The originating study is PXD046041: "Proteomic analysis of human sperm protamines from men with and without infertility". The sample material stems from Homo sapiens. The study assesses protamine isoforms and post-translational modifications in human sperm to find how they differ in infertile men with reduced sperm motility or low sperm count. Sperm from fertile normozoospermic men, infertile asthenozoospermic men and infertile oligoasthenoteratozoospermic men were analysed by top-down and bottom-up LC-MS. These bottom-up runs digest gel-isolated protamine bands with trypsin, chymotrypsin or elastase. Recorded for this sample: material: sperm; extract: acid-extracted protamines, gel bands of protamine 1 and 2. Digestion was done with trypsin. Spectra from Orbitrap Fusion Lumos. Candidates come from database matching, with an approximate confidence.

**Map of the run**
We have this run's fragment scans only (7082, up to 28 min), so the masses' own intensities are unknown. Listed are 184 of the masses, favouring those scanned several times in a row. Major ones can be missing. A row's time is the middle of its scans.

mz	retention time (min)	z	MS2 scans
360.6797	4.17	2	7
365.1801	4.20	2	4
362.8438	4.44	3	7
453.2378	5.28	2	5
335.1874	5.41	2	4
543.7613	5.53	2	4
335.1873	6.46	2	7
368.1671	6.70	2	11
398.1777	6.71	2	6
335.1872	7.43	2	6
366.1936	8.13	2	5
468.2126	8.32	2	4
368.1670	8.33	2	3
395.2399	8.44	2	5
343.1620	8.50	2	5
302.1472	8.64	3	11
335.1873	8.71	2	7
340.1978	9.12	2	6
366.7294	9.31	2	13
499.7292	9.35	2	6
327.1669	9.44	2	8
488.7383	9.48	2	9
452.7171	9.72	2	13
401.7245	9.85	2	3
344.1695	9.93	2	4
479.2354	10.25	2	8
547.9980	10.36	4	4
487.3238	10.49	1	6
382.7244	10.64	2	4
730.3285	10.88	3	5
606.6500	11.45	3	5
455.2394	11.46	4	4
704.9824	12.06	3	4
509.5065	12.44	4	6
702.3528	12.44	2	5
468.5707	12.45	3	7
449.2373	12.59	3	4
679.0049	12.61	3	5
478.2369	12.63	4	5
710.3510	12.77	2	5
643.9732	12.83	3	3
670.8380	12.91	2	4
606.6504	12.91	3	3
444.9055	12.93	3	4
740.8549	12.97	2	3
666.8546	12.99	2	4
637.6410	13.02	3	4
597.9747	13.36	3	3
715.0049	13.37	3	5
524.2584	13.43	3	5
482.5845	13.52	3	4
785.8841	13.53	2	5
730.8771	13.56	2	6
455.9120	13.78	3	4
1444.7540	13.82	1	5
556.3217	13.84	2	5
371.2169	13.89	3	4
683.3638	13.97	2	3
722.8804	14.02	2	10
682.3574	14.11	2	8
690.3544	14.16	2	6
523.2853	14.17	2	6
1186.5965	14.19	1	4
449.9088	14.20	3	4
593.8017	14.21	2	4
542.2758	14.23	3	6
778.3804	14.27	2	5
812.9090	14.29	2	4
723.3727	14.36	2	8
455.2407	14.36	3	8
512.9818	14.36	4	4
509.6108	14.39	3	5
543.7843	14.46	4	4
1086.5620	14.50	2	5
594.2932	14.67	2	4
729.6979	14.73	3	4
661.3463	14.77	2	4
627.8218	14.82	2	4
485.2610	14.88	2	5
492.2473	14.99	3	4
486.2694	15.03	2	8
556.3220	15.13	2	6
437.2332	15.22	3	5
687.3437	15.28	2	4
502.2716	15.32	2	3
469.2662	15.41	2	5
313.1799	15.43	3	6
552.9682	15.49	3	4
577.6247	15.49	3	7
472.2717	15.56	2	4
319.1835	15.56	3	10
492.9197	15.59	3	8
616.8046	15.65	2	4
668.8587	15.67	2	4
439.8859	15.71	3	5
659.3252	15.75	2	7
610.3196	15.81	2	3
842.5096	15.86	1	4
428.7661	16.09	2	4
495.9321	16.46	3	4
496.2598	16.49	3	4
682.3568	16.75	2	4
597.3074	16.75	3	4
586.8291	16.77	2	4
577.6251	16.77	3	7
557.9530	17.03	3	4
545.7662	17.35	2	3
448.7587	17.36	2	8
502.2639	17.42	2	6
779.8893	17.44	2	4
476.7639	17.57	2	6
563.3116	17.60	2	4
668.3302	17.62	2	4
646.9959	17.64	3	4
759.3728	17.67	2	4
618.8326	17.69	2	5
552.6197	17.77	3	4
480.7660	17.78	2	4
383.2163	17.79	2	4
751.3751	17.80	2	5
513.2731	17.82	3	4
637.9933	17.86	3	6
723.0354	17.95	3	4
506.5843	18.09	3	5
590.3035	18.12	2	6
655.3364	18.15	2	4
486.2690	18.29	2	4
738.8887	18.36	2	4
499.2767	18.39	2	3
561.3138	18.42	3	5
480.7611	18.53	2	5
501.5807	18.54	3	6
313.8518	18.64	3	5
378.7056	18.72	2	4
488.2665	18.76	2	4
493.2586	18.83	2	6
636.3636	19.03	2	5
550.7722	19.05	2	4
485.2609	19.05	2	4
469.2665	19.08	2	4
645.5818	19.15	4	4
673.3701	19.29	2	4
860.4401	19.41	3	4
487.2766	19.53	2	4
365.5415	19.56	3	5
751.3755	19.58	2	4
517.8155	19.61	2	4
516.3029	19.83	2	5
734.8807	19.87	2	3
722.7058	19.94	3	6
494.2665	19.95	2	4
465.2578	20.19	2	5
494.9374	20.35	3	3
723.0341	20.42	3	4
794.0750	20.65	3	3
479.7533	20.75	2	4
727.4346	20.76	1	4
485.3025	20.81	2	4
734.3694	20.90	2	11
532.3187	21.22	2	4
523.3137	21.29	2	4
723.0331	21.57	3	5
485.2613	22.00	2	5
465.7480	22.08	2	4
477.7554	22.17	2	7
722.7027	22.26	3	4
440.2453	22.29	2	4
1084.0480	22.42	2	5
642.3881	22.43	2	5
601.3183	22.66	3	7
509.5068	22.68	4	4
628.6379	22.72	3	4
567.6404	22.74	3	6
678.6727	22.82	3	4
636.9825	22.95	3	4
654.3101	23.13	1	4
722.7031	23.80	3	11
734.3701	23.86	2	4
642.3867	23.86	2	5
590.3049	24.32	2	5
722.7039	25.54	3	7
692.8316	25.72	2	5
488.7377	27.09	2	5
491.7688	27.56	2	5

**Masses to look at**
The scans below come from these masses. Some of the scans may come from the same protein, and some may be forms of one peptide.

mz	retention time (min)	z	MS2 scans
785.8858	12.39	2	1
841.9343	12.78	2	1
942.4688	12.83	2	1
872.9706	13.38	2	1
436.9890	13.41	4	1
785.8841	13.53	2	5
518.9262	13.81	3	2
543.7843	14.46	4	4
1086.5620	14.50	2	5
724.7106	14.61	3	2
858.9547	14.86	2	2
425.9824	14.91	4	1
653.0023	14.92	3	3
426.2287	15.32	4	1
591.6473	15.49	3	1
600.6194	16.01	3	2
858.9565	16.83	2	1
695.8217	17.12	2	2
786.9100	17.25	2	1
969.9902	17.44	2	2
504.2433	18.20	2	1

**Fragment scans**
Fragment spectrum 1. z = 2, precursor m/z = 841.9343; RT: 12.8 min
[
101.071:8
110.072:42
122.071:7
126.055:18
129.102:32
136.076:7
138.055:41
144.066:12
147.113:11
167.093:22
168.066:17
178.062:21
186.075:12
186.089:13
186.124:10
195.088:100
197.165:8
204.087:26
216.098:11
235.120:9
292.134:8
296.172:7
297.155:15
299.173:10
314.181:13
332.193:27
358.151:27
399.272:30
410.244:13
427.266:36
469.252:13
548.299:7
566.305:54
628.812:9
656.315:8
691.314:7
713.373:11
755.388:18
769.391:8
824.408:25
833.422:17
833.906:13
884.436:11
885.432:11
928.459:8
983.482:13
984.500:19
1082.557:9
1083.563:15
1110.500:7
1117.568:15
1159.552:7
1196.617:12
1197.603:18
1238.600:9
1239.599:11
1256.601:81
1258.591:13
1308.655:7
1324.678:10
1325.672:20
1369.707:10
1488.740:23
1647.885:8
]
Assigned peaks: 147.11: y1 +K; 332.19: y3 +GQ; 469.25: y4 +H; 566.31: y5 +P; 713.37: y6 +F; 928.46: y8 +SQ; 1159.55: y11 +SGS; 1256.60: y12 +P; 186.12: b2 +KG; 314.18: b3 +Q; 427.27: b4 +L; 1117.57: b11; 129.10: y1-18; 824.41: y7-17; 1238.60: y12-18; 296.17: b3-18; 297.16: b3-17; 410.24: b4-17; 1196.62: b12-18; 399.27: a4; 833.42: precursor-17(2+); 167.09: internal HG-28; 186.09: internal GQ; 195.09: internal HG; 216.10: internal SQ; 235.12: internal PH; 299.17: internal GQL; 101.07: imm Q; 110.07: imm H; 1239.60: y12-18 isotope
Assignment: KGQLPSGSSQFPHGQK [almost certain, 99%]
From: Semenogelin-2 (SEMG2, Q02383)

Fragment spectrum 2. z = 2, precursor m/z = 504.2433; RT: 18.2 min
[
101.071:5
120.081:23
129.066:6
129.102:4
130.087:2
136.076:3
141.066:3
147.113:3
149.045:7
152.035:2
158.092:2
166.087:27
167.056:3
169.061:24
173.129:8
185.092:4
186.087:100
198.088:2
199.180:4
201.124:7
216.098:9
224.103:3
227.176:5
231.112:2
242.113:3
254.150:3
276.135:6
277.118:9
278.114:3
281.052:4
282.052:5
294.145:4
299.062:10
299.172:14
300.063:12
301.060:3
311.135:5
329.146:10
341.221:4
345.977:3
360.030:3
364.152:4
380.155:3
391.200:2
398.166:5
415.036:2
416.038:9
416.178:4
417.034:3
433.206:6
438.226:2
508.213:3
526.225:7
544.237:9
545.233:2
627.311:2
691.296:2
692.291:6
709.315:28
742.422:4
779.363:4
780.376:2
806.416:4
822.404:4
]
Assigned peaks: 166.09: y1 +F; 294.15: y2 +Q; 709.32: y7; 822.40: y8 +L; 186.09: b2 +GQ; 299.17: b3 +L; 627.31: b7; 276.14: y2-18; 277.12: y2-17; 364.15: y3-17; 692.29: y7-17; 169.06: b2-17; 158.09: a2; 185.09: internal PS; 198.09: internal SQ-18; 216.10: internal SQ; 224.10: internal PSG-18; 242.11: internal PSG; 329.15: internal PSGS; 416.18: internal PSGSS; 544.24: internal PSGSSQ; 101.07: imm Q; 120.08: imm F
Assignment: GQLPSGSSQF [almost certain, 98%]
From: Semenogelin-2 (SEMG2, Q02383)

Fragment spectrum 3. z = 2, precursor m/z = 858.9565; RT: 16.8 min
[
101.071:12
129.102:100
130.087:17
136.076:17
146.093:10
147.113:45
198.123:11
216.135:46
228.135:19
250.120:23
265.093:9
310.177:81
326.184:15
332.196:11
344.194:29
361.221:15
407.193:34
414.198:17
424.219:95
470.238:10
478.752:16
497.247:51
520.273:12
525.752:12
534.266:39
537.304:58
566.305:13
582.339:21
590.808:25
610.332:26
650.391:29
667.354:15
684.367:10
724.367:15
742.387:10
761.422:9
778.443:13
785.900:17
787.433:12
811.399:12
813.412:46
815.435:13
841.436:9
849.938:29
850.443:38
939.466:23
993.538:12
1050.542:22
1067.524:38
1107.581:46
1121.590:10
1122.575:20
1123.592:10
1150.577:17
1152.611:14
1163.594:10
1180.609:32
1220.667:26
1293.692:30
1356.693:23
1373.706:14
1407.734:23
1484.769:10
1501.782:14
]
Assigned peaks: 147.11: y1 +K; 310.18: y2 +Y; 424.22: y3 +N; 537.30: y4 +L; 650.39: y5 +L; 778.44: y6 +Q; 993.54: y8 +SQ; 1107.58: y10 +GG; 1220.67: y11 +L; 1501.78: y13 +QH(ox); 815.44: y14(2+) +K; 216.14: b2 +SK; 344.19: b3 +Q; 497.25: b4 +H(ox); 610.33: b5 +L; 667.35: b6 +G; 811.40: b8 +GS; 939.47: b9 +Q; 470.24: b9(2+); 1067.52: b10 +Q; 534.27: b10(2+); 1180.61: b11 +L; 590.81: b11(2+); 1293.69: b12 +L; 1407.73: b13 +N; 785.90: b14(2+) +Y; 129.10: y1-18; 130.09: y1-17; 407.19: y3-17; 520.27: y4-17; 761.42: y6-17; 1356.69: y12-17; 742.39: y13-18(2+); 198.12: b2-18; 326.18: b3-18; 525.75: b10-17(2+); 582.34: a5; 1152.61: a11; 850.44: precursor-17(2+); 228.14: internal LN; 101.07: imm Q; 136.08: imm Y
Assignment: SKQH(ox)LGGSQQLLNYK [highly likely, 90%]
From: Semenogelin-2 (SEMG2, Q02383)

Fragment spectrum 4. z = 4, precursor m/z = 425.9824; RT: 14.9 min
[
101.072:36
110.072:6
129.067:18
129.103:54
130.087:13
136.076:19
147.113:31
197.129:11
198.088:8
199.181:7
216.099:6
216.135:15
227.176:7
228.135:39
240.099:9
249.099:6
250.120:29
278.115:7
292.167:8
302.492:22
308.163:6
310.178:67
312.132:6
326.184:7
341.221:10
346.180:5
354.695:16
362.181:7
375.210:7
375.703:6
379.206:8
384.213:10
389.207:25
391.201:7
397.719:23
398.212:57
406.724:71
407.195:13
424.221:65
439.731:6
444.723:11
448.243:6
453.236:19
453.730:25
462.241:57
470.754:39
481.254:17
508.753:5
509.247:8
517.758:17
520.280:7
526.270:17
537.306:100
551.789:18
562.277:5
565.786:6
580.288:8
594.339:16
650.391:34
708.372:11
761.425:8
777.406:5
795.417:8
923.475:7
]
Against scan 3, this peptide measures about 16.00 Da lighter. Recurring here: scan 3's b2, y1, y2, y3, y4 and y5. Shifted by that mass, divided by the ion's charge: that scan's b4 to 481.25, b5 to 594.34, b8 to 795.42, b9 to 923.48, b9(2+) to 462.24.
Assigned peaks: 147.11: y1 +K; 310.18: y2 +Y; 424.22: y3 +N; 537.31: y4 +L; 650.39: y5 +L; 216.14: b2 +SK; 481.25: b4 +QH; 594.34: b5 +L; 326.18: b6(2+) +G; 354.70: b7(2+) +G; 795.42: b8 +S; 398.21: b8(2+); 923.48: b9 +Q; 462.24: b9(2+); 526.27: b10(2+) +Q; 129.10: y1-18; 130.09: y1-17; 292.17: y2-18; 407.20: y3-17; 520.28: y4-17; 761.43: y6-17; 346.18: b7-17(2+); 777.41: b8-18; 389.21: b8-18(2+); 453.24: b9-18(2+); 453.73: b9-17(2+); 517.76: b10-17(2+); 198.09: internal SQ-18; 199.18: internal LL-28; 216.10: internal SQ; 227.18: internal LL; 228.14: internal LN; 250.12: internal NY-28; 278.12: internal NY; 341.22: internal LLN; 391.20: internal LNY; 101.07: imm Q; 110.07: imm H; 136.08: imm Y
Assignment: SKQHLGGSQQLLNYK [almost certain, 99%]
From: Semenogelin-2 (SEMG2, Q02383)

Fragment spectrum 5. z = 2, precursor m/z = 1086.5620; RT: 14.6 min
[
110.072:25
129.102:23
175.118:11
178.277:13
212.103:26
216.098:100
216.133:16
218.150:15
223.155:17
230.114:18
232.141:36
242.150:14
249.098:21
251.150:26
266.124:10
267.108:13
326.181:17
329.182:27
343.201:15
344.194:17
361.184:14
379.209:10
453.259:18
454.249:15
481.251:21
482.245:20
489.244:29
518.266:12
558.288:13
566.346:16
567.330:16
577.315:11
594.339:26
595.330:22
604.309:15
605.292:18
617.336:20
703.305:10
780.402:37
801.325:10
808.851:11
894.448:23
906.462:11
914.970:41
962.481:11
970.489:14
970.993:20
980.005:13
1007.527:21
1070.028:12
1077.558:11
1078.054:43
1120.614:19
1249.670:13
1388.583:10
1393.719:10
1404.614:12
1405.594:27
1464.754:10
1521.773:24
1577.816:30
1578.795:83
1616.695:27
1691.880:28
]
Relative to scan 4, this peptide measures about 471.21 Da heavier. Shared peaks include scan 4's b2, b4 and b5.
Assigned peaks: 175.12: y1 +R; 232.14: y2 +G; 361.18: y3 +E; 489.24: y4 +Q; 617.34: y5 +K; 780.40: y6 +Y; 894.45: y7 +N; 1007.53: y8 +L; 1120.61: y9 +L; 1249.67: y10 +Q(deam); 1464.75: y12 +SQ; 1521.77: y13 +G; 1578.80: y14 +G; 1691.88: y15 +L; 914.97: y16(2+) +H; 216.13: b2 +SK; 344.19: b3 +Q; 481.25: b4 +H; 594.34: b5 +L; 906.46: b16(2+); 970.99: b17(2+) +E; 970.49: y17-17(2+); 326.18: b3-18; 577.32: b5-17; 962.48: b17-17(2+); 453.26: a4; 566.35: a5; 1077.56: precursor-18(2+); 1078.05: precursor-17(2+); 216.10: internal SQ; 223.16: internal HL-28; 251.15: internal HL; 266.12: internal QH; 379.21: internal QHL; 110.07: imm H
Assignment: SKQHLGGSQQ(deam)LLNYKQEGR [highly likely, 85%] / SKQHLGGSQ(deam)QLLNYKQEGR [less likely, 10%]
Too few site-determining ions to place the modification firmly.
From: Semenogelin-2 (SEMG2, Q02383)

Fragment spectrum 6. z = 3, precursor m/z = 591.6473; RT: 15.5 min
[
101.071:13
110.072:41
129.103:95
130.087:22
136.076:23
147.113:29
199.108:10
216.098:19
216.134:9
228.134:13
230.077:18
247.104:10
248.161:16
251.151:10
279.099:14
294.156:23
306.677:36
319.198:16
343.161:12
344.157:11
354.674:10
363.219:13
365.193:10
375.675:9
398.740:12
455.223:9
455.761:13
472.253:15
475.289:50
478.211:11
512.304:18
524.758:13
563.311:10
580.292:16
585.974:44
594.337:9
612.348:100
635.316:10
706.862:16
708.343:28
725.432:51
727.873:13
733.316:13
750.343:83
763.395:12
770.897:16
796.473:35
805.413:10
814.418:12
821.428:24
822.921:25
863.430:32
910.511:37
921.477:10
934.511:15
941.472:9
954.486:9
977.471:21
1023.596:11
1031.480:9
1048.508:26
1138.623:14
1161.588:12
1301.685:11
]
Assigned peaks: 147.11: y1 +K; 248.16: y2 +T; 319.20: y3 +A; 475.29: y4 +K(fo); 612.35: y5 +H; 306.68: y5(2+); 725.43: y6 +L; 363.22: y6(2+); 796.47: y7 +A; 398.74: y7(2+); 910.51: y8 +N; 455.76: y8(2+); 1023.60: y9 +L; 512.30: y9(2+); 1138.62: y10 +D; 1301.69: y11 +Y; 822.92: y14(2+) +SQQ; 216.13: b2 +KS; 472.25: b4 +QQ; 635.32: b5 +Y; 750.34: b6 +D; 375.68: b6(2+); 863.43: b7 +L; 977.47: b8 +N; 1048.51: b9 +A; 524.76: b9(2+); 1161.59: b10 +L; 727.87: b12(2+) +HK(fo); 763.40: b13(2+) +A; 129.10: y1-18; 130.09: y1-17; 594.34: y5-18; 706.86: y12-17(2+); 770.90: y13-17(2+); 199.11: b2-17; 455.22: b4-17; 733.32: b6-17; 1031.48: b9-17; 585.97: precursor-17(3+); 216.10: internal SQ; 228.13: internal LN; 251.15: internal LH; 279.10: internal YD; 294.16: internal HK(fo); 343.16: internal DLN; 344.16: internal SQQ; 365.19: internal HK(fo)A; 101.07: imm Q; 110.07: imm H; 136.08: imm Y
Assignment: KSQQYDLNALHK(fo)ATK [highly likely, 90%]
From: Semenogelin-2 (SEMG2, Q02383)

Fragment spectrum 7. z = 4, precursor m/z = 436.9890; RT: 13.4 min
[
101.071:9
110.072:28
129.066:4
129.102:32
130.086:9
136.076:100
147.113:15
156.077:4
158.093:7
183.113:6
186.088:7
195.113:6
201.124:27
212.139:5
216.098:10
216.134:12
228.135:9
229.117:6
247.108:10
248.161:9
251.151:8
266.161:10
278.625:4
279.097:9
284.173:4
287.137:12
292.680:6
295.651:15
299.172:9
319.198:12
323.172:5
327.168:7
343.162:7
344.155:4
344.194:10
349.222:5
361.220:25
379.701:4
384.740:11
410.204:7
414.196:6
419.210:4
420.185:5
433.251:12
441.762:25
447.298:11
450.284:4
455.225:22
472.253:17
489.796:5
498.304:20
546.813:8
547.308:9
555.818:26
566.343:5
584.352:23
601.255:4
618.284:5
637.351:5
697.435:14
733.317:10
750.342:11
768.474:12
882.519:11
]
Compared with scan 6, the neutral mass is about 27.99 Da lighter. Recurring here: scan 6's b2, b4, b6, y1, y2 and y3. Moved by the same mass, divided by the ion's charge: scan 6's y4 to 447.30, y5 to 584.35, y5(2+) to 292.68, y6 to 697.44, y6(2+) to 349.22.
Assigned peaks: 147.11: y1 +K; 248.16: y2 +T; 319.20: y3 +A; 447.30: y4 +K; 584.35: y5 +H; 292.68: y5(2+); 697.44: y6 +L; 349.22: y6(2+); 768.47: y7 +A; 384.74: y7(2+); 882.52: y8 +N; 441.76: y8(2+); 498.30: y9(2+) +L; 555.82: y10(2+) +D; 637.35: y11(2+) +Y; 216.13: b2 +KS; 344.19: b3 +Q; 472.25: b4 +Q; 750.34: b6 +YD; 129.10: y1-18; 130.09: y1-17; 566.34: y5-18; 433.25: y8-17(2+); 489.80: y9-17(2+); 546.81: y10-18(2+); 547.31: y10-17(2+); 327.17: b3-17; 455.23: b4-17; 618.28: b5-17; 733.32: b6-17; 158.09: internal NA-28; 186.09: internal NA; 201.12: internal DL-28; 216.10: internal SQ; 228.14: internal LN; 229.12: internal DL; 251.15: internal LH; 266.16: internal HK; 279.10: internal YD; 299.17: internal LNA; 343.16: internal DLN; 344.16: internal SQQ; 414.20: internal DLNA; 420.19: internal QQY; 450.28: internal ALHK; 101.07: imm Q; 110.07: imm H; 136.08: imm Y
Assignment: KSQQYDLNALHKATK [almost certain, 99%]
From: Semenogelin-2 (SEMG2, Q02383)

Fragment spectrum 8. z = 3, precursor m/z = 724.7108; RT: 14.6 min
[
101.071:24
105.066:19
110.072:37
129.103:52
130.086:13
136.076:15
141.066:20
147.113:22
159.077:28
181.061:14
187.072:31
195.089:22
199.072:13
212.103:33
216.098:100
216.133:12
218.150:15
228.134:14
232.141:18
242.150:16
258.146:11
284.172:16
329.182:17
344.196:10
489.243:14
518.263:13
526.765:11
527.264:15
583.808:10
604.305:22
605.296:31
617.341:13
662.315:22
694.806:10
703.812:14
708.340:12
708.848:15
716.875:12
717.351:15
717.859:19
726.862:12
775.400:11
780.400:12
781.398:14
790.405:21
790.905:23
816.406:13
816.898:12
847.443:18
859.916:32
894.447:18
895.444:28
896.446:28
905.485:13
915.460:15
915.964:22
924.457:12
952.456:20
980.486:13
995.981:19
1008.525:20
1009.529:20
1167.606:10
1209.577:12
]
The same neutral mass as scan 5, in a different charge state and at about the same time. A modification may sit on another residue here, which would move the fragments between the two sites. The peaks in common include scan 5's b2, b3, y2, y4, y5, y6 and y7.
Assigned peaks: 232.14: y2 +GR; 489.24: y4 +QE; 617.34: y5 +K; 780.40: y6 +Y; 894.45: y7 +N; 216.13: b2 +SK; 344.20: b3 +Q; 924.46: b9; 526.77: b10(2+) +Q; 781.40: y14-17(2+); 101.07: imm Q; 110.07: imm H; 136.08: imm Y
Assignment: SKQHLGGSQ(deam)QLLNYKQEGR [more likely than not, 75%] / SKQ(deam)HLGGSQQLLNYKQEGR [less likely, 5%] / SKQHLGGSQQ(deam)LLNYKQEGR [less likely, 5%]
Too few site-determining ions to place the modification firmly.
From: Semenogelin-2 (SEMG2, Q02383)

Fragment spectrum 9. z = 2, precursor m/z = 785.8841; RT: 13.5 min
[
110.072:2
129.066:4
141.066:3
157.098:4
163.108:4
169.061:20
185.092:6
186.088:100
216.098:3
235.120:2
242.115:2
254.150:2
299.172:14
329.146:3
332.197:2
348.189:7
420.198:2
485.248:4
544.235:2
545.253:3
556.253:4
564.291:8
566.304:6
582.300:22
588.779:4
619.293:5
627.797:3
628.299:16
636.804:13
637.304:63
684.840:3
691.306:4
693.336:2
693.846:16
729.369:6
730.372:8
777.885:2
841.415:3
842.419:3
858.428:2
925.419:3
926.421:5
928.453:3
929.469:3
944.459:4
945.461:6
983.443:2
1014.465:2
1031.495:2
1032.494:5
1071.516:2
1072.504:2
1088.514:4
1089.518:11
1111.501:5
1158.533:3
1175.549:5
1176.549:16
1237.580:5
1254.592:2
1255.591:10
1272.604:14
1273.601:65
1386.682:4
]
Assigned peaks: none
Assignment: none found

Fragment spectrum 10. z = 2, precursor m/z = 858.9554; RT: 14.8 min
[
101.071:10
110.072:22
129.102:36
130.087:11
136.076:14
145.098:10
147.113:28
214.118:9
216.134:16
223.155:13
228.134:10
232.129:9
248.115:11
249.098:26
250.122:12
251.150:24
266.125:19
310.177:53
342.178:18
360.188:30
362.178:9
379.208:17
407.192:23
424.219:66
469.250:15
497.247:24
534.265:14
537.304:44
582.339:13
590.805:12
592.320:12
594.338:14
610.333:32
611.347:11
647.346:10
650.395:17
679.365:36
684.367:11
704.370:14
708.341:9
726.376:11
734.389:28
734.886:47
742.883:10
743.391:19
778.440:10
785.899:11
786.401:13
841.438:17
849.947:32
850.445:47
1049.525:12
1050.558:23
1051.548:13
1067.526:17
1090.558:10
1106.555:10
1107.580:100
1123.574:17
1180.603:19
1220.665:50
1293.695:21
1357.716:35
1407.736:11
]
Assigned peaks: none
Assignment: none found

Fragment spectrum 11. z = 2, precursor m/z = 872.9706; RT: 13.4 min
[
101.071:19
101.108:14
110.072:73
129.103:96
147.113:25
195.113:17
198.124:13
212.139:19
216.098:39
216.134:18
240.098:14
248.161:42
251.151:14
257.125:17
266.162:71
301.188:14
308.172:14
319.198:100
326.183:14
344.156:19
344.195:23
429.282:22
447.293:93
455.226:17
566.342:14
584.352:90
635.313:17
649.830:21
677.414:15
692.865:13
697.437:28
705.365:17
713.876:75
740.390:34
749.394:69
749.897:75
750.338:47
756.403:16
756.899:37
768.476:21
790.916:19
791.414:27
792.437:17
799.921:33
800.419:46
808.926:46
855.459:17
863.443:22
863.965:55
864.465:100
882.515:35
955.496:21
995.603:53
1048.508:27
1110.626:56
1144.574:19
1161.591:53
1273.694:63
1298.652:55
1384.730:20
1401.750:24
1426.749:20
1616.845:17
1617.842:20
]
Same neutral mass as scan 7, in a different charge state and at about the same time. The peaks in common include scan 7's y1, y2, y3, y4, y5, y6, y7 and y8.
Assigned peaks: 147.11: y1 +K; 248.16: y2 +T; 319.20: y3 +A; 447.29: y4 +K; 584.35: y5 +H; 697.44: y6 +L; 768.48: y7 +A; 882.52: y8 +N; 995.60: y9 +L; 1110.63: y10 +D; 1273.69: y11 +Y; 1401.75: y12 +Q; 1616.85: y14 +SQ; 808.93: y14(2+); 216.13: b2 +KS; 344.20: b3 +Q; 635.31: b5 +QY; 750.34: b6 +D; 1048.51: b9 +LNA; 1161.59: b10 +L; 1298.65: b11 +H; 649.83: b11(2+); 1426.75: b12 +K; 713.88: b12(2+); 749.39: b13(2+) +A; 799.92: b14(2+) +T; 129.10: y1-18; 301.19: y3-18; 429.28: y4-18; 566.34: y5-18; 1384.73: y12-17; 692.87: y12-17(2+); 756.40: y13-18(2+); 756.90: y13-17(2+); 800.42: y14-17(2+); 198.12: b2-18; 326.18: b3-18; 455.23: b4-17; 1144.57: b10-17; 705.37: b12-17(2+); 740.39: b13-18(2+); 790.92: b14-18(2+); 791.41: b14-17(2+); 101.11: a1; 863.97: precursor-18(2+); 864.47: precursor-17(2+); 216.10: internal SQ; 251.15: internal LH; 257.13: internal QQ; 266.16: internal HK; 344.16: internal SQQ; 101.07: imm Q; 110.07: imm H; 749.90: b13(2+) isotope; 1617.84: y14 isotope
Assignment: KSQQYDLNALHKATK [almost certain, 99%]
From: Semenogelin-2 (SEMG2, Q02383)

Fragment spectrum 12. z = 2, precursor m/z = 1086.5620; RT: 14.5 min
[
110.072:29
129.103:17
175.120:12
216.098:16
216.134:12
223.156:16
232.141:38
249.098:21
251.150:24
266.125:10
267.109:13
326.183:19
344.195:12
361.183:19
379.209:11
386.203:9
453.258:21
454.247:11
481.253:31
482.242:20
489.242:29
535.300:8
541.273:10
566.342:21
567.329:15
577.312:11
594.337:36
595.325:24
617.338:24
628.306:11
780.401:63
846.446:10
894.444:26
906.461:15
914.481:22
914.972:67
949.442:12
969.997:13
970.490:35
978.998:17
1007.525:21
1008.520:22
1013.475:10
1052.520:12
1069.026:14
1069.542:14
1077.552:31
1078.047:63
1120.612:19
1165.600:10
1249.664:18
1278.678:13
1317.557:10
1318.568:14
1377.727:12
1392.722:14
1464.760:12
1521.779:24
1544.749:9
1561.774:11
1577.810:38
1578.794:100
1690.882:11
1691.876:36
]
The same precursor as scan 5 and at about the same time. Shared peaks include scan 5's y8, y9, y10, y12, y13, y14, y15 and y16(2+).
Assigned peaks: 175.12: y1 +R; 232.14: y2 +G; 361.18: y3 +E; 489.24: y4 +Q; 617.34: y5 +K; 780.40: y6 +Y; 894.44: y7 +N; 1007.53: y8 +L; 1120.61: y9 +L; 1249.66: y10 +Q(deam); 1377.73: y11 +Q; 1464.76: y12 +S; 1521.78: y13 +G; 1578.79: y14 +G; 1691.88: y15 +L; 846.45: y15(2+); 914.97: y16(2+) +H; 979.00: y17(2+) +Q; 216.13: b2 +SK; 344.20: b3 +Q; 481.25: b4 +H; 594.34: b5 +L; 1052.52: b10; 1165.60: b11 +L; 1278.68: b12 +L; 1392.72: b13 +N; 1561.77: y14-17; 970.00: y17-18(2+); 970.49: y17-17(2+); 326.18: b3-18; 577.31: b5-17; 453.26: a4; 566.34: a5; 1077.55: precursor-18(2+); 1078.05: precursor-17(2+); 216.10: internal SQ; 223.16: internal HL-28; 251.15: internal HL; 266.13: internal QH; 379.21: internal QHL; 386.20: internal KQE; 110.07: imm H; 1008.52: y8 isotope
Assignment: SKQHLGGSQQ(deam)LLNYKQEGR [highly likely, 90%] / SKQHLGGSQ(deam)QLLNYKQEGR [less likely, 5%]
Too few site-determining ions to place the modification firmly.
From: Semenogelin-2 (SEMG2, Q02383)

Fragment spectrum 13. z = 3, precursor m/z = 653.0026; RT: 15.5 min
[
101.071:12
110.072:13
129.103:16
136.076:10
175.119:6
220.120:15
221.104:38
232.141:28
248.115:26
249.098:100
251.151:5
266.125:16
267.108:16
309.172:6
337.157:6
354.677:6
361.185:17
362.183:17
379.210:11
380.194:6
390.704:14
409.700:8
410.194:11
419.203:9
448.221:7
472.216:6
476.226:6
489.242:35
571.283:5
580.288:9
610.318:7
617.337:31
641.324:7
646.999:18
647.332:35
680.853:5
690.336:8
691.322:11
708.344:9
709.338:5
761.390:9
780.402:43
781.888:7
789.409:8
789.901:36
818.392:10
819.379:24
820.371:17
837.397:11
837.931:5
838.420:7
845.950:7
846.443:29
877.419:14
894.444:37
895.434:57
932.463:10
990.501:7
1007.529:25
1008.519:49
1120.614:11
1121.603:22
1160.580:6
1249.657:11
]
Relative to scan 5, this peptide measures about 215.12 Da lighter. Shared peaks include scan 5's y1, y2, y3, y4, y5, y6 and y10. Moved by the same mass: that scan's b4 to 266.13 (b2 here), b5 to 379.21 (b3 here).
Assigned peaks: 175.12: y1 +R; 232.14: y2 +G; 361.19: y3 +E; 489.24: y4 +Q; 617.34: y5 +K; 309.17: y5(2+); 780.40: y6 +Y; 390.70: y6(2+); 895.43: y7 +N(deam); 448.22: y7(2+); 1008.52: y8 +L; 1121.60: y9 +L; 1249.66: y10 +Q; 761.39: y13(2+) +GSQ; 789.90: y14(2+) +G; 846.44: y15(2+) +L; 610.32: y16(3+) +H; 266.13: b2 +QH; 379.21: b3 +L; 580.29: b6 +GGS; 708.34: b7 +Q; 354.68: b7(2+); 472.22: y4-17; 877.42: y7-18; 990.50: y8-18; 680.85: y11-17(2+); 837.93: y15-17(2+); 248.12: b2-18; 249.10: b2-17; 362.18: b3-17; 419.20: b4-17; 476.23: b5-17; 690.34: b7-18; 691.32: b7-17; 818.39: b8-18; 819.38: b8-17; 409.70: b8-18(2+); 410.19: b8-17(2+); 932.46: b9-17; 1160.58: b11-17; 101.07: a1; 647.00: precursor-18(3+); 647.33: precursor-17(3+); 251.15: internal HL; 110.07: imm H; 136.08: imm Y
Assignment: QHLGGSQQLLN(deam)YKQEGR [about even, 60%] / QHLGGSQQ(deam)LLNYKQEGR [less likely, 35%]
Too few site-determining ions to place the modification firmly.
From: Semenogelin-2 (SEMG2, Q02383)

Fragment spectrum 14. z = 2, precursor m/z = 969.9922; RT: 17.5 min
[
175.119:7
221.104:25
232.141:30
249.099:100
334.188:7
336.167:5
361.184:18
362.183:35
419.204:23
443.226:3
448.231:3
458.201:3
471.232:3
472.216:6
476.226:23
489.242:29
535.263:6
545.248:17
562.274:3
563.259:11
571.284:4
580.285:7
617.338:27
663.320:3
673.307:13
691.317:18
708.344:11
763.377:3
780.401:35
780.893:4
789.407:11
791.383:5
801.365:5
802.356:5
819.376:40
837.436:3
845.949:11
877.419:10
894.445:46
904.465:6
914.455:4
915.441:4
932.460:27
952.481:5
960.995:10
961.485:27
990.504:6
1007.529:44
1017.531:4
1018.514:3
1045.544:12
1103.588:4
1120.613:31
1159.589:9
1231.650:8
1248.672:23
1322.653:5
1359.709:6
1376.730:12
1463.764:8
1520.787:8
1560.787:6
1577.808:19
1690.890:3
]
Against scan 5, this peptide measures about 233.14 Da lighter. Recurring here: that scan's y2, y3, y4, y5, y6, y7, y8 and y9.
Assigned peaks: 175.12: y1 +R; 232.14: y2 +G; 361.18: y3 +E; 489.24: y4 +Q; 617.34: y5 +K; 780.40: y6 +Y; 894.45: y7 +N; 1007.53: y8 +L; 1120.61: y9 +L; 1248.67: y10 +Q; 1376.73: y11 +Q; 1463.76: y12 +S; 1520.79: y13 +G; 1577.81: y14 +G; 789.41: y14(2+); 1690.89: y15 +L; 845.95: y15(2+); 249.10: b2 +(pyro)-QH; 362.18: b3 +L; 419.20: b4 +G; 476.23: b5 +G; 563.26: b6 +S; 691.32: b7 +Q; 819.38: b8 +Q; 932.46: b9 +L; 1045.54: b10 +L; 1159.59: b11 +N; 1322.65: b12 +Y; 471.23: y4-18; 472.22: y4-17; 763.38: y6-17; 877.42: y7-17; 990.50: y8-17; 1103.59: y9-17; 1231.65: y10-17; 1359.71: y11-17; 837.44: y15-17(2+); 545.25: b6-18; 673.31: b7-18; 801.37: b8-18; 802.36: b8-17; 914.46: b9-18; 915.44: b9-17; 1560.79: b14-18; 221.10: a2; 334.19: a3; 448.23: a5; 535.26: a6; 663.32: a7; 791.38: a8; 904.47: a9; 961.00: precursor-18(2+); 961.49: precursor-17(2+); 443.23: internal KQEG
Assignment: (pyro)-QHLGGSQQLLNYKQEGR [almost certain, 99%]
From: Semenogelin-2 (SEMG2, Q02383)

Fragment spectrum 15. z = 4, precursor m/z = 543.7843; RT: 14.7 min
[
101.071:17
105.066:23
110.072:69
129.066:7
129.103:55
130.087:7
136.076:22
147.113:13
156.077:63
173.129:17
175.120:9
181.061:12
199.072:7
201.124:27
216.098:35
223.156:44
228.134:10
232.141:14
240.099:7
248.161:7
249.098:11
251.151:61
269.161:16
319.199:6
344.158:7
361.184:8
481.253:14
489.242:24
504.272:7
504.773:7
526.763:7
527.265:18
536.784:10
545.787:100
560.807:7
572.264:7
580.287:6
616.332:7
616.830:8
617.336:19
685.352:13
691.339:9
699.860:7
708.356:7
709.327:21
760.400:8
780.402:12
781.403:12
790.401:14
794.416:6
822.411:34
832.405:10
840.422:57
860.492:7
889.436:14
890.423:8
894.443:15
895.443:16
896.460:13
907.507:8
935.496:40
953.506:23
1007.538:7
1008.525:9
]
Same neutral mass as scan 5, at another charge and at about the same time. Recurring here: that scan's y1, y2, y3, y4, y5, y6, y7 and y8.
Assigned peaks: 175.12: y1 +R; 232.14: y2 +G; 361.18: y3 +E; 489.24: y4 +Q; 617.34: y5 +K; 780.40: y6 +Y; 894.44: y7 +N; 1007.54: y8 +L; 504.27: y8(2+); 560.81: y9(2+) +L; 481.25: b4; 526.76: b10(2+); 344.16: y3-17; 616.33: y10-18(2+); 228.13: internal LGG; 101.07: imm Q; 110.07: imm H; 136.08: imm Y; 504.77: y8(2+) isotope; 616.83: y10-18(2+) isotope; 895.44: y7 isotope
Assignment: SKQHLGGSQQ(deam)LLNYKQEGR [about even, 50%] / SKQHLGGSQ(deam)QLLNYKQEGR [about even, 40%]
Too few site-determining ions to place the modification firmly.
From: Semenogelin-2 (SEMG2, Q02383)

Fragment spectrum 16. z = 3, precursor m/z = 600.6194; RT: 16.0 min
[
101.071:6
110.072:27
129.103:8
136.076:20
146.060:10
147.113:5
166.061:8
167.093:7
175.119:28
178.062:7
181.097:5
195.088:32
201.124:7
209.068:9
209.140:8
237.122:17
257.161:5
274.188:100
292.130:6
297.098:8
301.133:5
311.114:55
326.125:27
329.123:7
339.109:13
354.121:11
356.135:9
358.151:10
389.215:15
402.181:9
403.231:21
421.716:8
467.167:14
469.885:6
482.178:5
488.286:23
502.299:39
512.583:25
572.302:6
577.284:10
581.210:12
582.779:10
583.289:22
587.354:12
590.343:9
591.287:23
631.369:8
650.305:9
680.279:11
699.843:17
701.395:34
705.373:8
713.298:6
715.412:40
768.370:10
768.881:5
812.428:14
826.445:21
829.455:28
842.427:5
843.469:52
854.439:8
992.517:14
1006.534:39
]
Assigned peaks: 147.11: y1 +K; 590.34: y4 +WTR; 705.37: y5 +D; 842.43: y6 +H; 421.72: y6(2+); 650.31: y10(2+); 699.84: y11(2+) +V; 768.37: y12(2+) +H; 512.58: y12(3+); 402.18: b3 +TYH; 129.10: y1-18; 237.12: a2; 110.07: imm H; 136.08: imm Y
Assignment: TYHVDINDHDWTRK [highly likely, 90%]
From: Semenogelin-2 (SEMG2, Q02383)

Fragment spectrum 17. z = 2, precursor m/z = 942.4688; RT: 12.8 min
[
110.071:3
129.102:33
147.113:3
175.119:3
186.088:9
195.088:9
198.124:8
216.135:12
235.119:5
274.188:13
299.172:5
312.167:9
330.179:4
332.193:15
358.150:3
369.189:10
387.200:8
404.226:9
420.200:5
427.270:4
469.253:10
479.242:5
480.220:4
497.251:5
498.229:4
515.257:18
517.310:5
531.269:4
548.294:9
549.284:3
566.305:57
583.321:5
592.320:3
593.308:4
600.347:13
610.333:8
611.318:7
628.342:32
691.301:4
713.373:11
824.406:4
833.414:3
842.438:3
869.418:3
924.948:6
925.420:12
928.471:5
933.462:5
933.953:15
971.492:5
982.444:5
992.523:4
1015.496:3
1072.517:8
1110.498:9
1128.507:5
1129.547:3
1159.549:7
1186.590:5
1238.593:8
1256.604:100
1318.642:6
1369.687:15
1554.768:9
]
Against scan 1, the neutral mass is about 201.07 Da heavier. Recurring here: scan 1's y1, y3, y4, y5, y6, y8, y11 and y12. Shifted by that mass: that scan's b2 to 387.20 (b5 here), b3 to 515.26 (b6 here), b4 to 628.34 (b7 here), b11 to 1318.64 (b14 here).
Assigned peaks: 147.11: y1 +K; 332.19: y3 +GQ; 469.25: y4 +H; 566.31: y5 +P; 713.37: y6 +F; 928.47: y8 +SQ; 1015.50: y9 +S; 1072.52: y10 +G; 1159.55: y11 +S; 1256.60: y12 +P; 1369.69: y13 +L; 1554.77: y15 +GQ; 330.18: b4; 387.20: b5 +G; 515.26: b6 +Q; 628.34: b7 +L; 1318.64: b14; 869.42: b18(2+); 129.10: y1-18; 549.28: y5-17; 824.41: y7-17; 1238.59: y12-18; 833.41: y16-17(2+); 312.17: b4-18; 369.19: b5-18; 497.25: b6-18; 498.23: b6-17; 610.33: b7-18; 611.32: b7-17; 600.35: a7; 933.46: precursor-18(2+); 933.95: precursor-17(2+); 186.09: internal GQ; 195.09: internal HG; 198.12: internal SK-18; 216.14: internal SK; 235.12: internal PH; 299.17: internal GQL; 420.20: internal PHGQ; 427.27: internal KGQL; 110.07: imm H
Assignment: GGSKGQLPSGSSQFPHGQK [almost certain, 99%]
From: Semenogelin-2 (SEMG2, Q02383)

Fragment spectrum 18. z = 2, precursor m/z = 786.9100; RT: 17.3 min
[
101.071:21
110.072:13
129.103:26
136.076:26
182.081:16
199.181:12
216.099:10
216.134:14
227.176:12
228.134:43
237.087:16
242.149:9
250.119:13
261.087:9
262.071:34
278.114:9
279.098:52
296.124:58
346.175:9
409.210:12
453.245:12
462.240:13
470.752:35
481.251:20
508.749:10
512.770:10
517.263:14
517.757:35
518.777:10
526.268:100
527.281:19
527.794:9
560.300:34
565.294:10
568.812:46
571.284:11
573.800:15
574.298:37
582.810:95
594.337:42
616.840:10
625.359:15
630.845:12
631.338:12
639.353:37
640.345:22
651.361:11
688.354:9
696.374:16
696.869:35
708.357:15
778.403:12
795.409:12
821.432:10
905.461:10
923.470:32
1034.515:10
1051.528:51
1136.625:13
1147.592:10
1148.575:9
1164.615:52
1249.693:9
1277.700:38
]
Compared with scan 4, this peptide measures about 128.10 Da lighter. Recurring here: scan 4's b2, b4, b5, b8, b9, b9(2+) and b10(2+). Moved by the same mass: scan 4's y2 to 182.08 (y1 here), y3 to 296.12 (y2 here), y4 to 409.21 (y3 here).
Assigned peaks: 182.08: y1 +Y; 296.12: y2 +N; 409.21: y3 +L; 778.40: y6 +QQL; 216.13: b2 +SK; 481.25: b4 +QH; 594.34: b5 +L; 651.36: b6 +G; 795.41: b8 +GS; 923.47: b9 +Q; 462.24: b9(2+); 1051.53: b10 +Q; 526.27: b10(2+); 1164.62: b11 +L; 582.81: b11(2+); 1277.70: b12 +L; 639.35: b12(2+); 696.37: b13(2+) +N; 278.11: y2-18; 279.10: y2-17; 905.46: b9-18; 517.26: b10-18(2+); 517.76: b10-17(2+); 1147.59: b11-17; 573.80: b11-18(2+); 574.30: b11-17(2+); 630.85: b12-17(2+); 1136.63: a11; 199.18: internal LL-28; 216.10: internal SQ; 227.18: internal LL; 228.13: internal LN; 242.15: internal QL; 101.07: imm Q; 110.07: imm H; 136.08: imm Y
Assignment: SKQHLGGSQQLLNY [almost certain, 99%]
From: Semenogelin-2 (SEMG2, Q02383)

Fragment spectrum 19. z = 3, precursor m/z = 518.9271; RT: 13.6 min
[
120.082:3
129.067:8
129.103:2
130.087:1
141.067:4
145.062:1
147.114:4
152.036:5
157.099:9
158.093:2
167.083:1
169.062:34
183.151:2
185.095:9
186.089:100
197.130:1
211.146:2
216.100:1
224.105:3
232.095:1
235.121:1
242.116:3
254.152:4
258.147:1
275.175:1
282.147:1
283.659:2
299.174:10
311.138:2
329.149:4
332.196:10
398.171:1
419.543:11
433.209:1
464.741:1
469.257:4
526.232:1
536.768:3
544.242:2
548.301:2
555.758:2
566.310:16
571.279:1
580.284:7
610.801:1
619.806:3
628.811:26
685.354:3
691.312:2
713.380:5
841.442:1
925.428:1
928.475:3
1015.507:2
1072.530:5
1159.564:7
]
Relative to scan 1, the neutral mass is about 128.09 Da lighter. Shared peaks include that scan's y1, y3, y4, y5, y6, y8 and y11. Shifted by that mass: scan 1's b3 to 186.09 (b2 here), b4 to 299.17 (b3 here).
Assigned peaks: 147.11: y1 +K; 275.18: y2 +Q; 332.20: y3 +G; 469.26: y4 +H; 566.31: y5 +P; 283.66: y5(2+); 713.38: y6 +F; 841.44: y7 +Q; 928.48: y8 +S; 464.74: y8(2+); 1015.51: y9 +S; 1072.53: y10 +G; 536.77: y10(2+); 1159.56: y11 +S; 580.28: y11(2+); 628.81: y12(2+) +P; 419.54: y12(3+); 685.35: y13(2+) +L; 186.09: b2 +GQ; 299.17: b3 +L; 129.10: y1-18; 130.09: y1-17; 258.15: y2-17; 571.28: y11-18(2+); 619.81: y12-18(2+); 169.06: b2-17; 282.15: b3-17; 158.09: a2; 145.06: internal SG; 157.10: internal PS-28; 167.08: internal PS-18; 183.15: internal LP-28; 185.10: internal PS; 211.15: internal LP; 216.10: internal SQ; 224.11: internal PSG-18; 232.10: internal SGS; 235.12: internal PH; 242.12: internal PSG; 329.15: internal PSGS; 544.24: internal PSGSSQ; 120.08: imm F
Assignment: GQLPSGSSQFPHGQK [almost certain, 99%]
From: Semenogelin-2 (SEMG2, Q02383)

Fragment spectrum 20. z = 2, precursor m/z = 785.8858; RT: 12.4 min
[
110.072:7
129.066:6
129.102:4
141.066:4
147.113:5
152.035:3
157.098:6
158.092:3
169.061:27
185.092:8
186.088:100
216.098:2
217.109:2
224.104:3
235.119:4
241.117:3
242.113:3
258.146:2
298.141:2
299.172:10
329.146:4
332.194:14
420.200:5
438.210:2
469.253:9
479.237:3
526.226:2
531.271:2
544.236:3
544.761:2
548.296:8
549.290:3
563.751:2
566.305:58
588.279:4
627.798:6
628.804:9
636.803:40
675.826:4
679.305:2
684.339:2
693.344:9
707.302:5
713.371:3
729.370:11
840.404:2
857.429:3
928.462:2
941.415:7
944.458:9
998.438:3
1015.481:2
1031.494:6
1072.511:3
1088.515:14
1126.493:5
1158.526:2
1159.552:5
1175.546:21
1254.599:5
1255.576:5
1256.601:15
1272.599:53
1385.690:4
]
Assigned peaks: none
Assignment: unknown

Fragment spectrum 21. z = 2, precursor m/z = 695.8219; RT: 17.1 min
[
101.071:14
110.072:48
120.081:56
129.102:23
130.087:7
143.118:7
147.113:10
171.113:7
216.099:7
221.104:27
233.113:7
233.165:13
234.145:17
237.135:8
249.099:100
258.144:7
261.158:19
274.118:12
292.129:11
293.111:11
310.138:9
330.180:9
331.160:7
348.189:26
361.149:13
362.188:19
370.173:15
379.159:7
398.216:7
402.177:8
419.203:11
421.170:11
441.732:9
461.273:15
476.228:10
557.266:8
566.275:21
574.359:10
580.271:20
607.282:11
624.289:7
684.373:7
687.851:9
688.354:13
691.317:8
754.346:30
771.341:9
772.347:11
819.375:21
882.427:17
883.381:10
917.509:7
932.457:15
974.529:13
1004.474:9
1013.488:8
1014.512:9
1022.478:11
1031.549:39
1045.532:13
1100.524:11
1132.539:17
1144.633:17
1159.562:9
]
Assigned peaks: 233.11: y2 +VD; 370.17: y3 +H; 771.34: y6 +HTY; 292.13: b3 +GSF; 379.16: b4 +S; 274.12: b3-18; 361.15: b4-18; 101.07: imm Q; 110.07: imm H; 120.08: imm F
Assignment: GSFSIQHTYHVD [more likely than not, 65%] / other [less likely, 35%]
From: Semenogelin-2 (SEMG2, Q02383), if the peptide is right

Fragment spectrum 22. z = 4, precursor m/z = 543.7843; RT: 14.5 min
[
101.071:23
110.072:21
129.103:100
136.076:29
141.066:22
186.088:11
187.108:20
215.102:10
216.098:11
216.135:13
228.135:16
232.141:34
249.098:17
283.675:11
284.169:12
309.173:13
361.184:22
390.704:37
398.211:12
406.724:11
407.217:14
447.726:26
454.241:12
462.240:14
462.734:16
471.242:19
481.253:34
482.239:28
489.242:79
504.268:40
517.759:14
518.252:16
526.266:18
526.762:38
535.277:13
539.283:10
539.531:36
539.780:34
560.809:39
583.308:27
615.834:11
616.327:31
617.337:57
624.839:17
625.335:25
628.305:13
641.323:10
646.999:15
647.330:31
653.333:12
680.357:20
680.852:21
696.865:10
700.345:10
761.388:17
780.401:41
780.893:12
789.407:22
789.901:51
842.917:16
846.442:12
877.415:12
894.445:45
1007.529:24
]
The same neutral mass as scan 5, at another charge and at about the same time. A modification may sit on another residue here, which would move the fragments between the two sites. The peaks in common include that scan's b4, y2, y3, y4, y5, y6, y7 and y8.
Assigned peaks: 232.14: y2 +GR; 361.18: y3 +E; 489.24: y4 +Q; 617.34: y5 +K; 309.17: y5(2+); 780.40: y6 +Y; 390.70: y6(2+); 894.45: y7 +N; 447.73: y7(2+); 1007.53: y8 +L; 504.27: y8(2+); 560.81: y9(2+) +L; 624.84: y10(2+) +Q; 761.39: y13(2+) +GSQ(deam); 789.90: y14(2+) +G; 846.44: y15(2+) +L; 216.14: b2 +SK; 481.25: b4 +QH; 398.21: b8(2+); 462.73: b9(2+) +Q(deam); 526.76: b10(2+) +Q; 583.31: b11(2+) +L; 696.87: b13(2+) +LN; 877.42: y7-17; 615.83: y10-18(2+); 616.33: y10-17(2+); 680.36: y11-18(2+); 680.85: y11-17(2+); 780.89: y14-18(2+); 517.76: b10-18(2+); 518.25: b10-17(2+); 539.28: precursor-18(4+); 539.53: precursor-17(4+); 228.14: internal LN; 101.07: imm Q; 110.07: imm H; 136.08: imm Y; 539.78: precursor-17(4+) isotope; 625.34: y10(2+) isotope
Assignment: SKQHLGGSQ(deam)QLLNYKQEGR [about even, 60%] / SKQHLGGSQQ(deam)LLNYKQEGR [about even, 40%]
Too few site-determining ions to place the modification firmly.
From: Semenogelin-2 (SEMG2, Q02383)

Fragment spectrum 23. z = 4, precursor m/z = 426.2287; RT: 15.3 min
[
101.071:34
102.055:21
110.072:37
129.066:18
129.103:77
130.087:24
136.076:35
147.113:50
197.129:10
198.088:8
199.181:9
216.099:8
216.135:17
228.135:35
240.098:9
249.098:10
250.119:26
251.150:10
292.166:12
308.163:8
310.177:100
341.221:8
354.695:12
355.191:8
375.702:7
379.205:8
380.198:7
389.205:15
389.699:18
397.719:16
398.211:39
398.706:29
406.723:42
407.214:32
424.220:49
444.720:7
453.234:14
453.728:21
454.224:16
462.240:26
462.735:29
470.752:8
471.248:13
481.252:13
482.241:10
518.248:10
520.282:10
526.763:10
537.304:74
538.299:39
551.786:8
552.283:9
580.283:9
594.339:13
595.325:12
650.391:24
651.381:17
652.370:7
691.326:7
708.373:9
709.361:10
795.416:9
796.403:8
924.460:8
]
Against scan 4, this peptide measures about 0.99 Da heavier. Shared peaks include scan 4's b7(2+), b8, b8(2+), y1, y2, y3, y4 and y5. Shifted by that mass, divided by the ion's charge: scan 4's b9 to 924.46, b9(2+) to 462.74, b10(2+) to 526.76.
Assigned peaks: 147.11: y1 +K; 310.18: y2 +Y; 424.22: y3 +N; 537.30: y4 +L; 650.39: y5 +L; 216.14: b2 +SK; 481.25: b4 +QH; 594.34: b5 +L; 708.37: b7 +GG; 354.70: b7(2+); 795.42: b8 +S; 398.21: b8(2+); 924.46: b9 +Q(deam); 462.74: b9(2+); 526.76: b10(2+) +Q; 389.21: b11(3+) +L; 129.10: y1-18; 130.09: y1-17; 292.17: y2-18; 520.28: y4-17; 389.70: b8-17(2+); 453.73: b9-18(2+); 454.22: b9-17(2+); 518.25: b10-17(2+); 228.14: internal LN; 251.15: internal HL; 341.22: internal LLN; 101.07: imm Q; 110.07: imm H; 136.08: imm Y
Assignment: SKQHLGGSQ(deam)QLLNYK [about even, 55%] / SKQHLGGSQQ(deam)LLNYK [about even, 40%]
Too few site-determining ions to place the modification firmly.
From: Semenogelin-2 (SEMG2, Q02383)

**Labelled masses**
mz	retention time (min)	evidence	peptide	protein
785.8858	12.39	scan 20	unassigned	-
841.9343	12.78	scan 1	KGQLPSGSSQFPHGQK	SEMG2
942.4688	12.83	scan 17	GGSKGQLPSGSSQFPHGQK	SEMG2
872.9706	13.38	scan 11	KSQQYDLNALHKATK	SEMG2
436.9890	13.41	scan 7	KSQQYDLNALHKATK	SEMG2
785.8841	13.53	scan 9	unassigned	-
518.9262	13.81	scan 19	GQLPSGSSQFPHGQK	SEMG2
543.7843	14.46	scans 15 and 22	SKQHLGGSQ(deam)QLLNYKQEGR (site uncertain)	SEMG2
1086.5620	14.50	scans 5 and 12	SKQHLGGSQQ(deam)LLNYKQEGR (site uncertain)	SEMG2
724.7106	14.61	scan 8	SKQHLGGSQ(deam)QLLNYKQEGR (site uncertain)	SEMG2
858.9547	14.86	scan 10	unassigned	-
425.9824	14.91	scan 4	SKQHLGGSQQLLNYK	SEMG2
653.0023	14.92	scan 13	QHLGGSQQLLN(deam)YKQEGR (site uncertain)	SEMG2
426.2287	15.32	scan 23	SKQHLGGSQ(deam)QLLNYK (site uncertain)	SEMG2
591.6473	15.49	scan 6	KSQQYDLNALHK(fo)ATK	SEMG2
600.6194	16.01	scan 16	TYHVDINDHDWTRK	SEMG2
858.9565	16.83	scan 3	SKQH(ox)LGGSQQLLNYK	SEMG2
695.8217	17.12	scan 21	GSFSIQHTYHVD (uncertain)	SEMG2, if the peptide is right
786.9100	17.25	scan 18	SKQHLGGSQQLLNY	SEMG2
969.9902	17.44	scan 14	(pyro)-QHLGGSQQLLNYKQEGR	SEMG2
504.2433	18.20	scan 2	GQLPSGSSQF	SEMG2

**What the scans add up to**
- Scans 1, 2, 3, 4, 5, 6, 7, 8, 11, 12, 13, 14, 15, 16, 17, 18, 19, 22 and 23: 10 peptides of Semenogelin-2 (SEMG2, Q02383). These scans cover residues 26-44 and 68-114 of its 582 residues. Scan 21 may belong here too.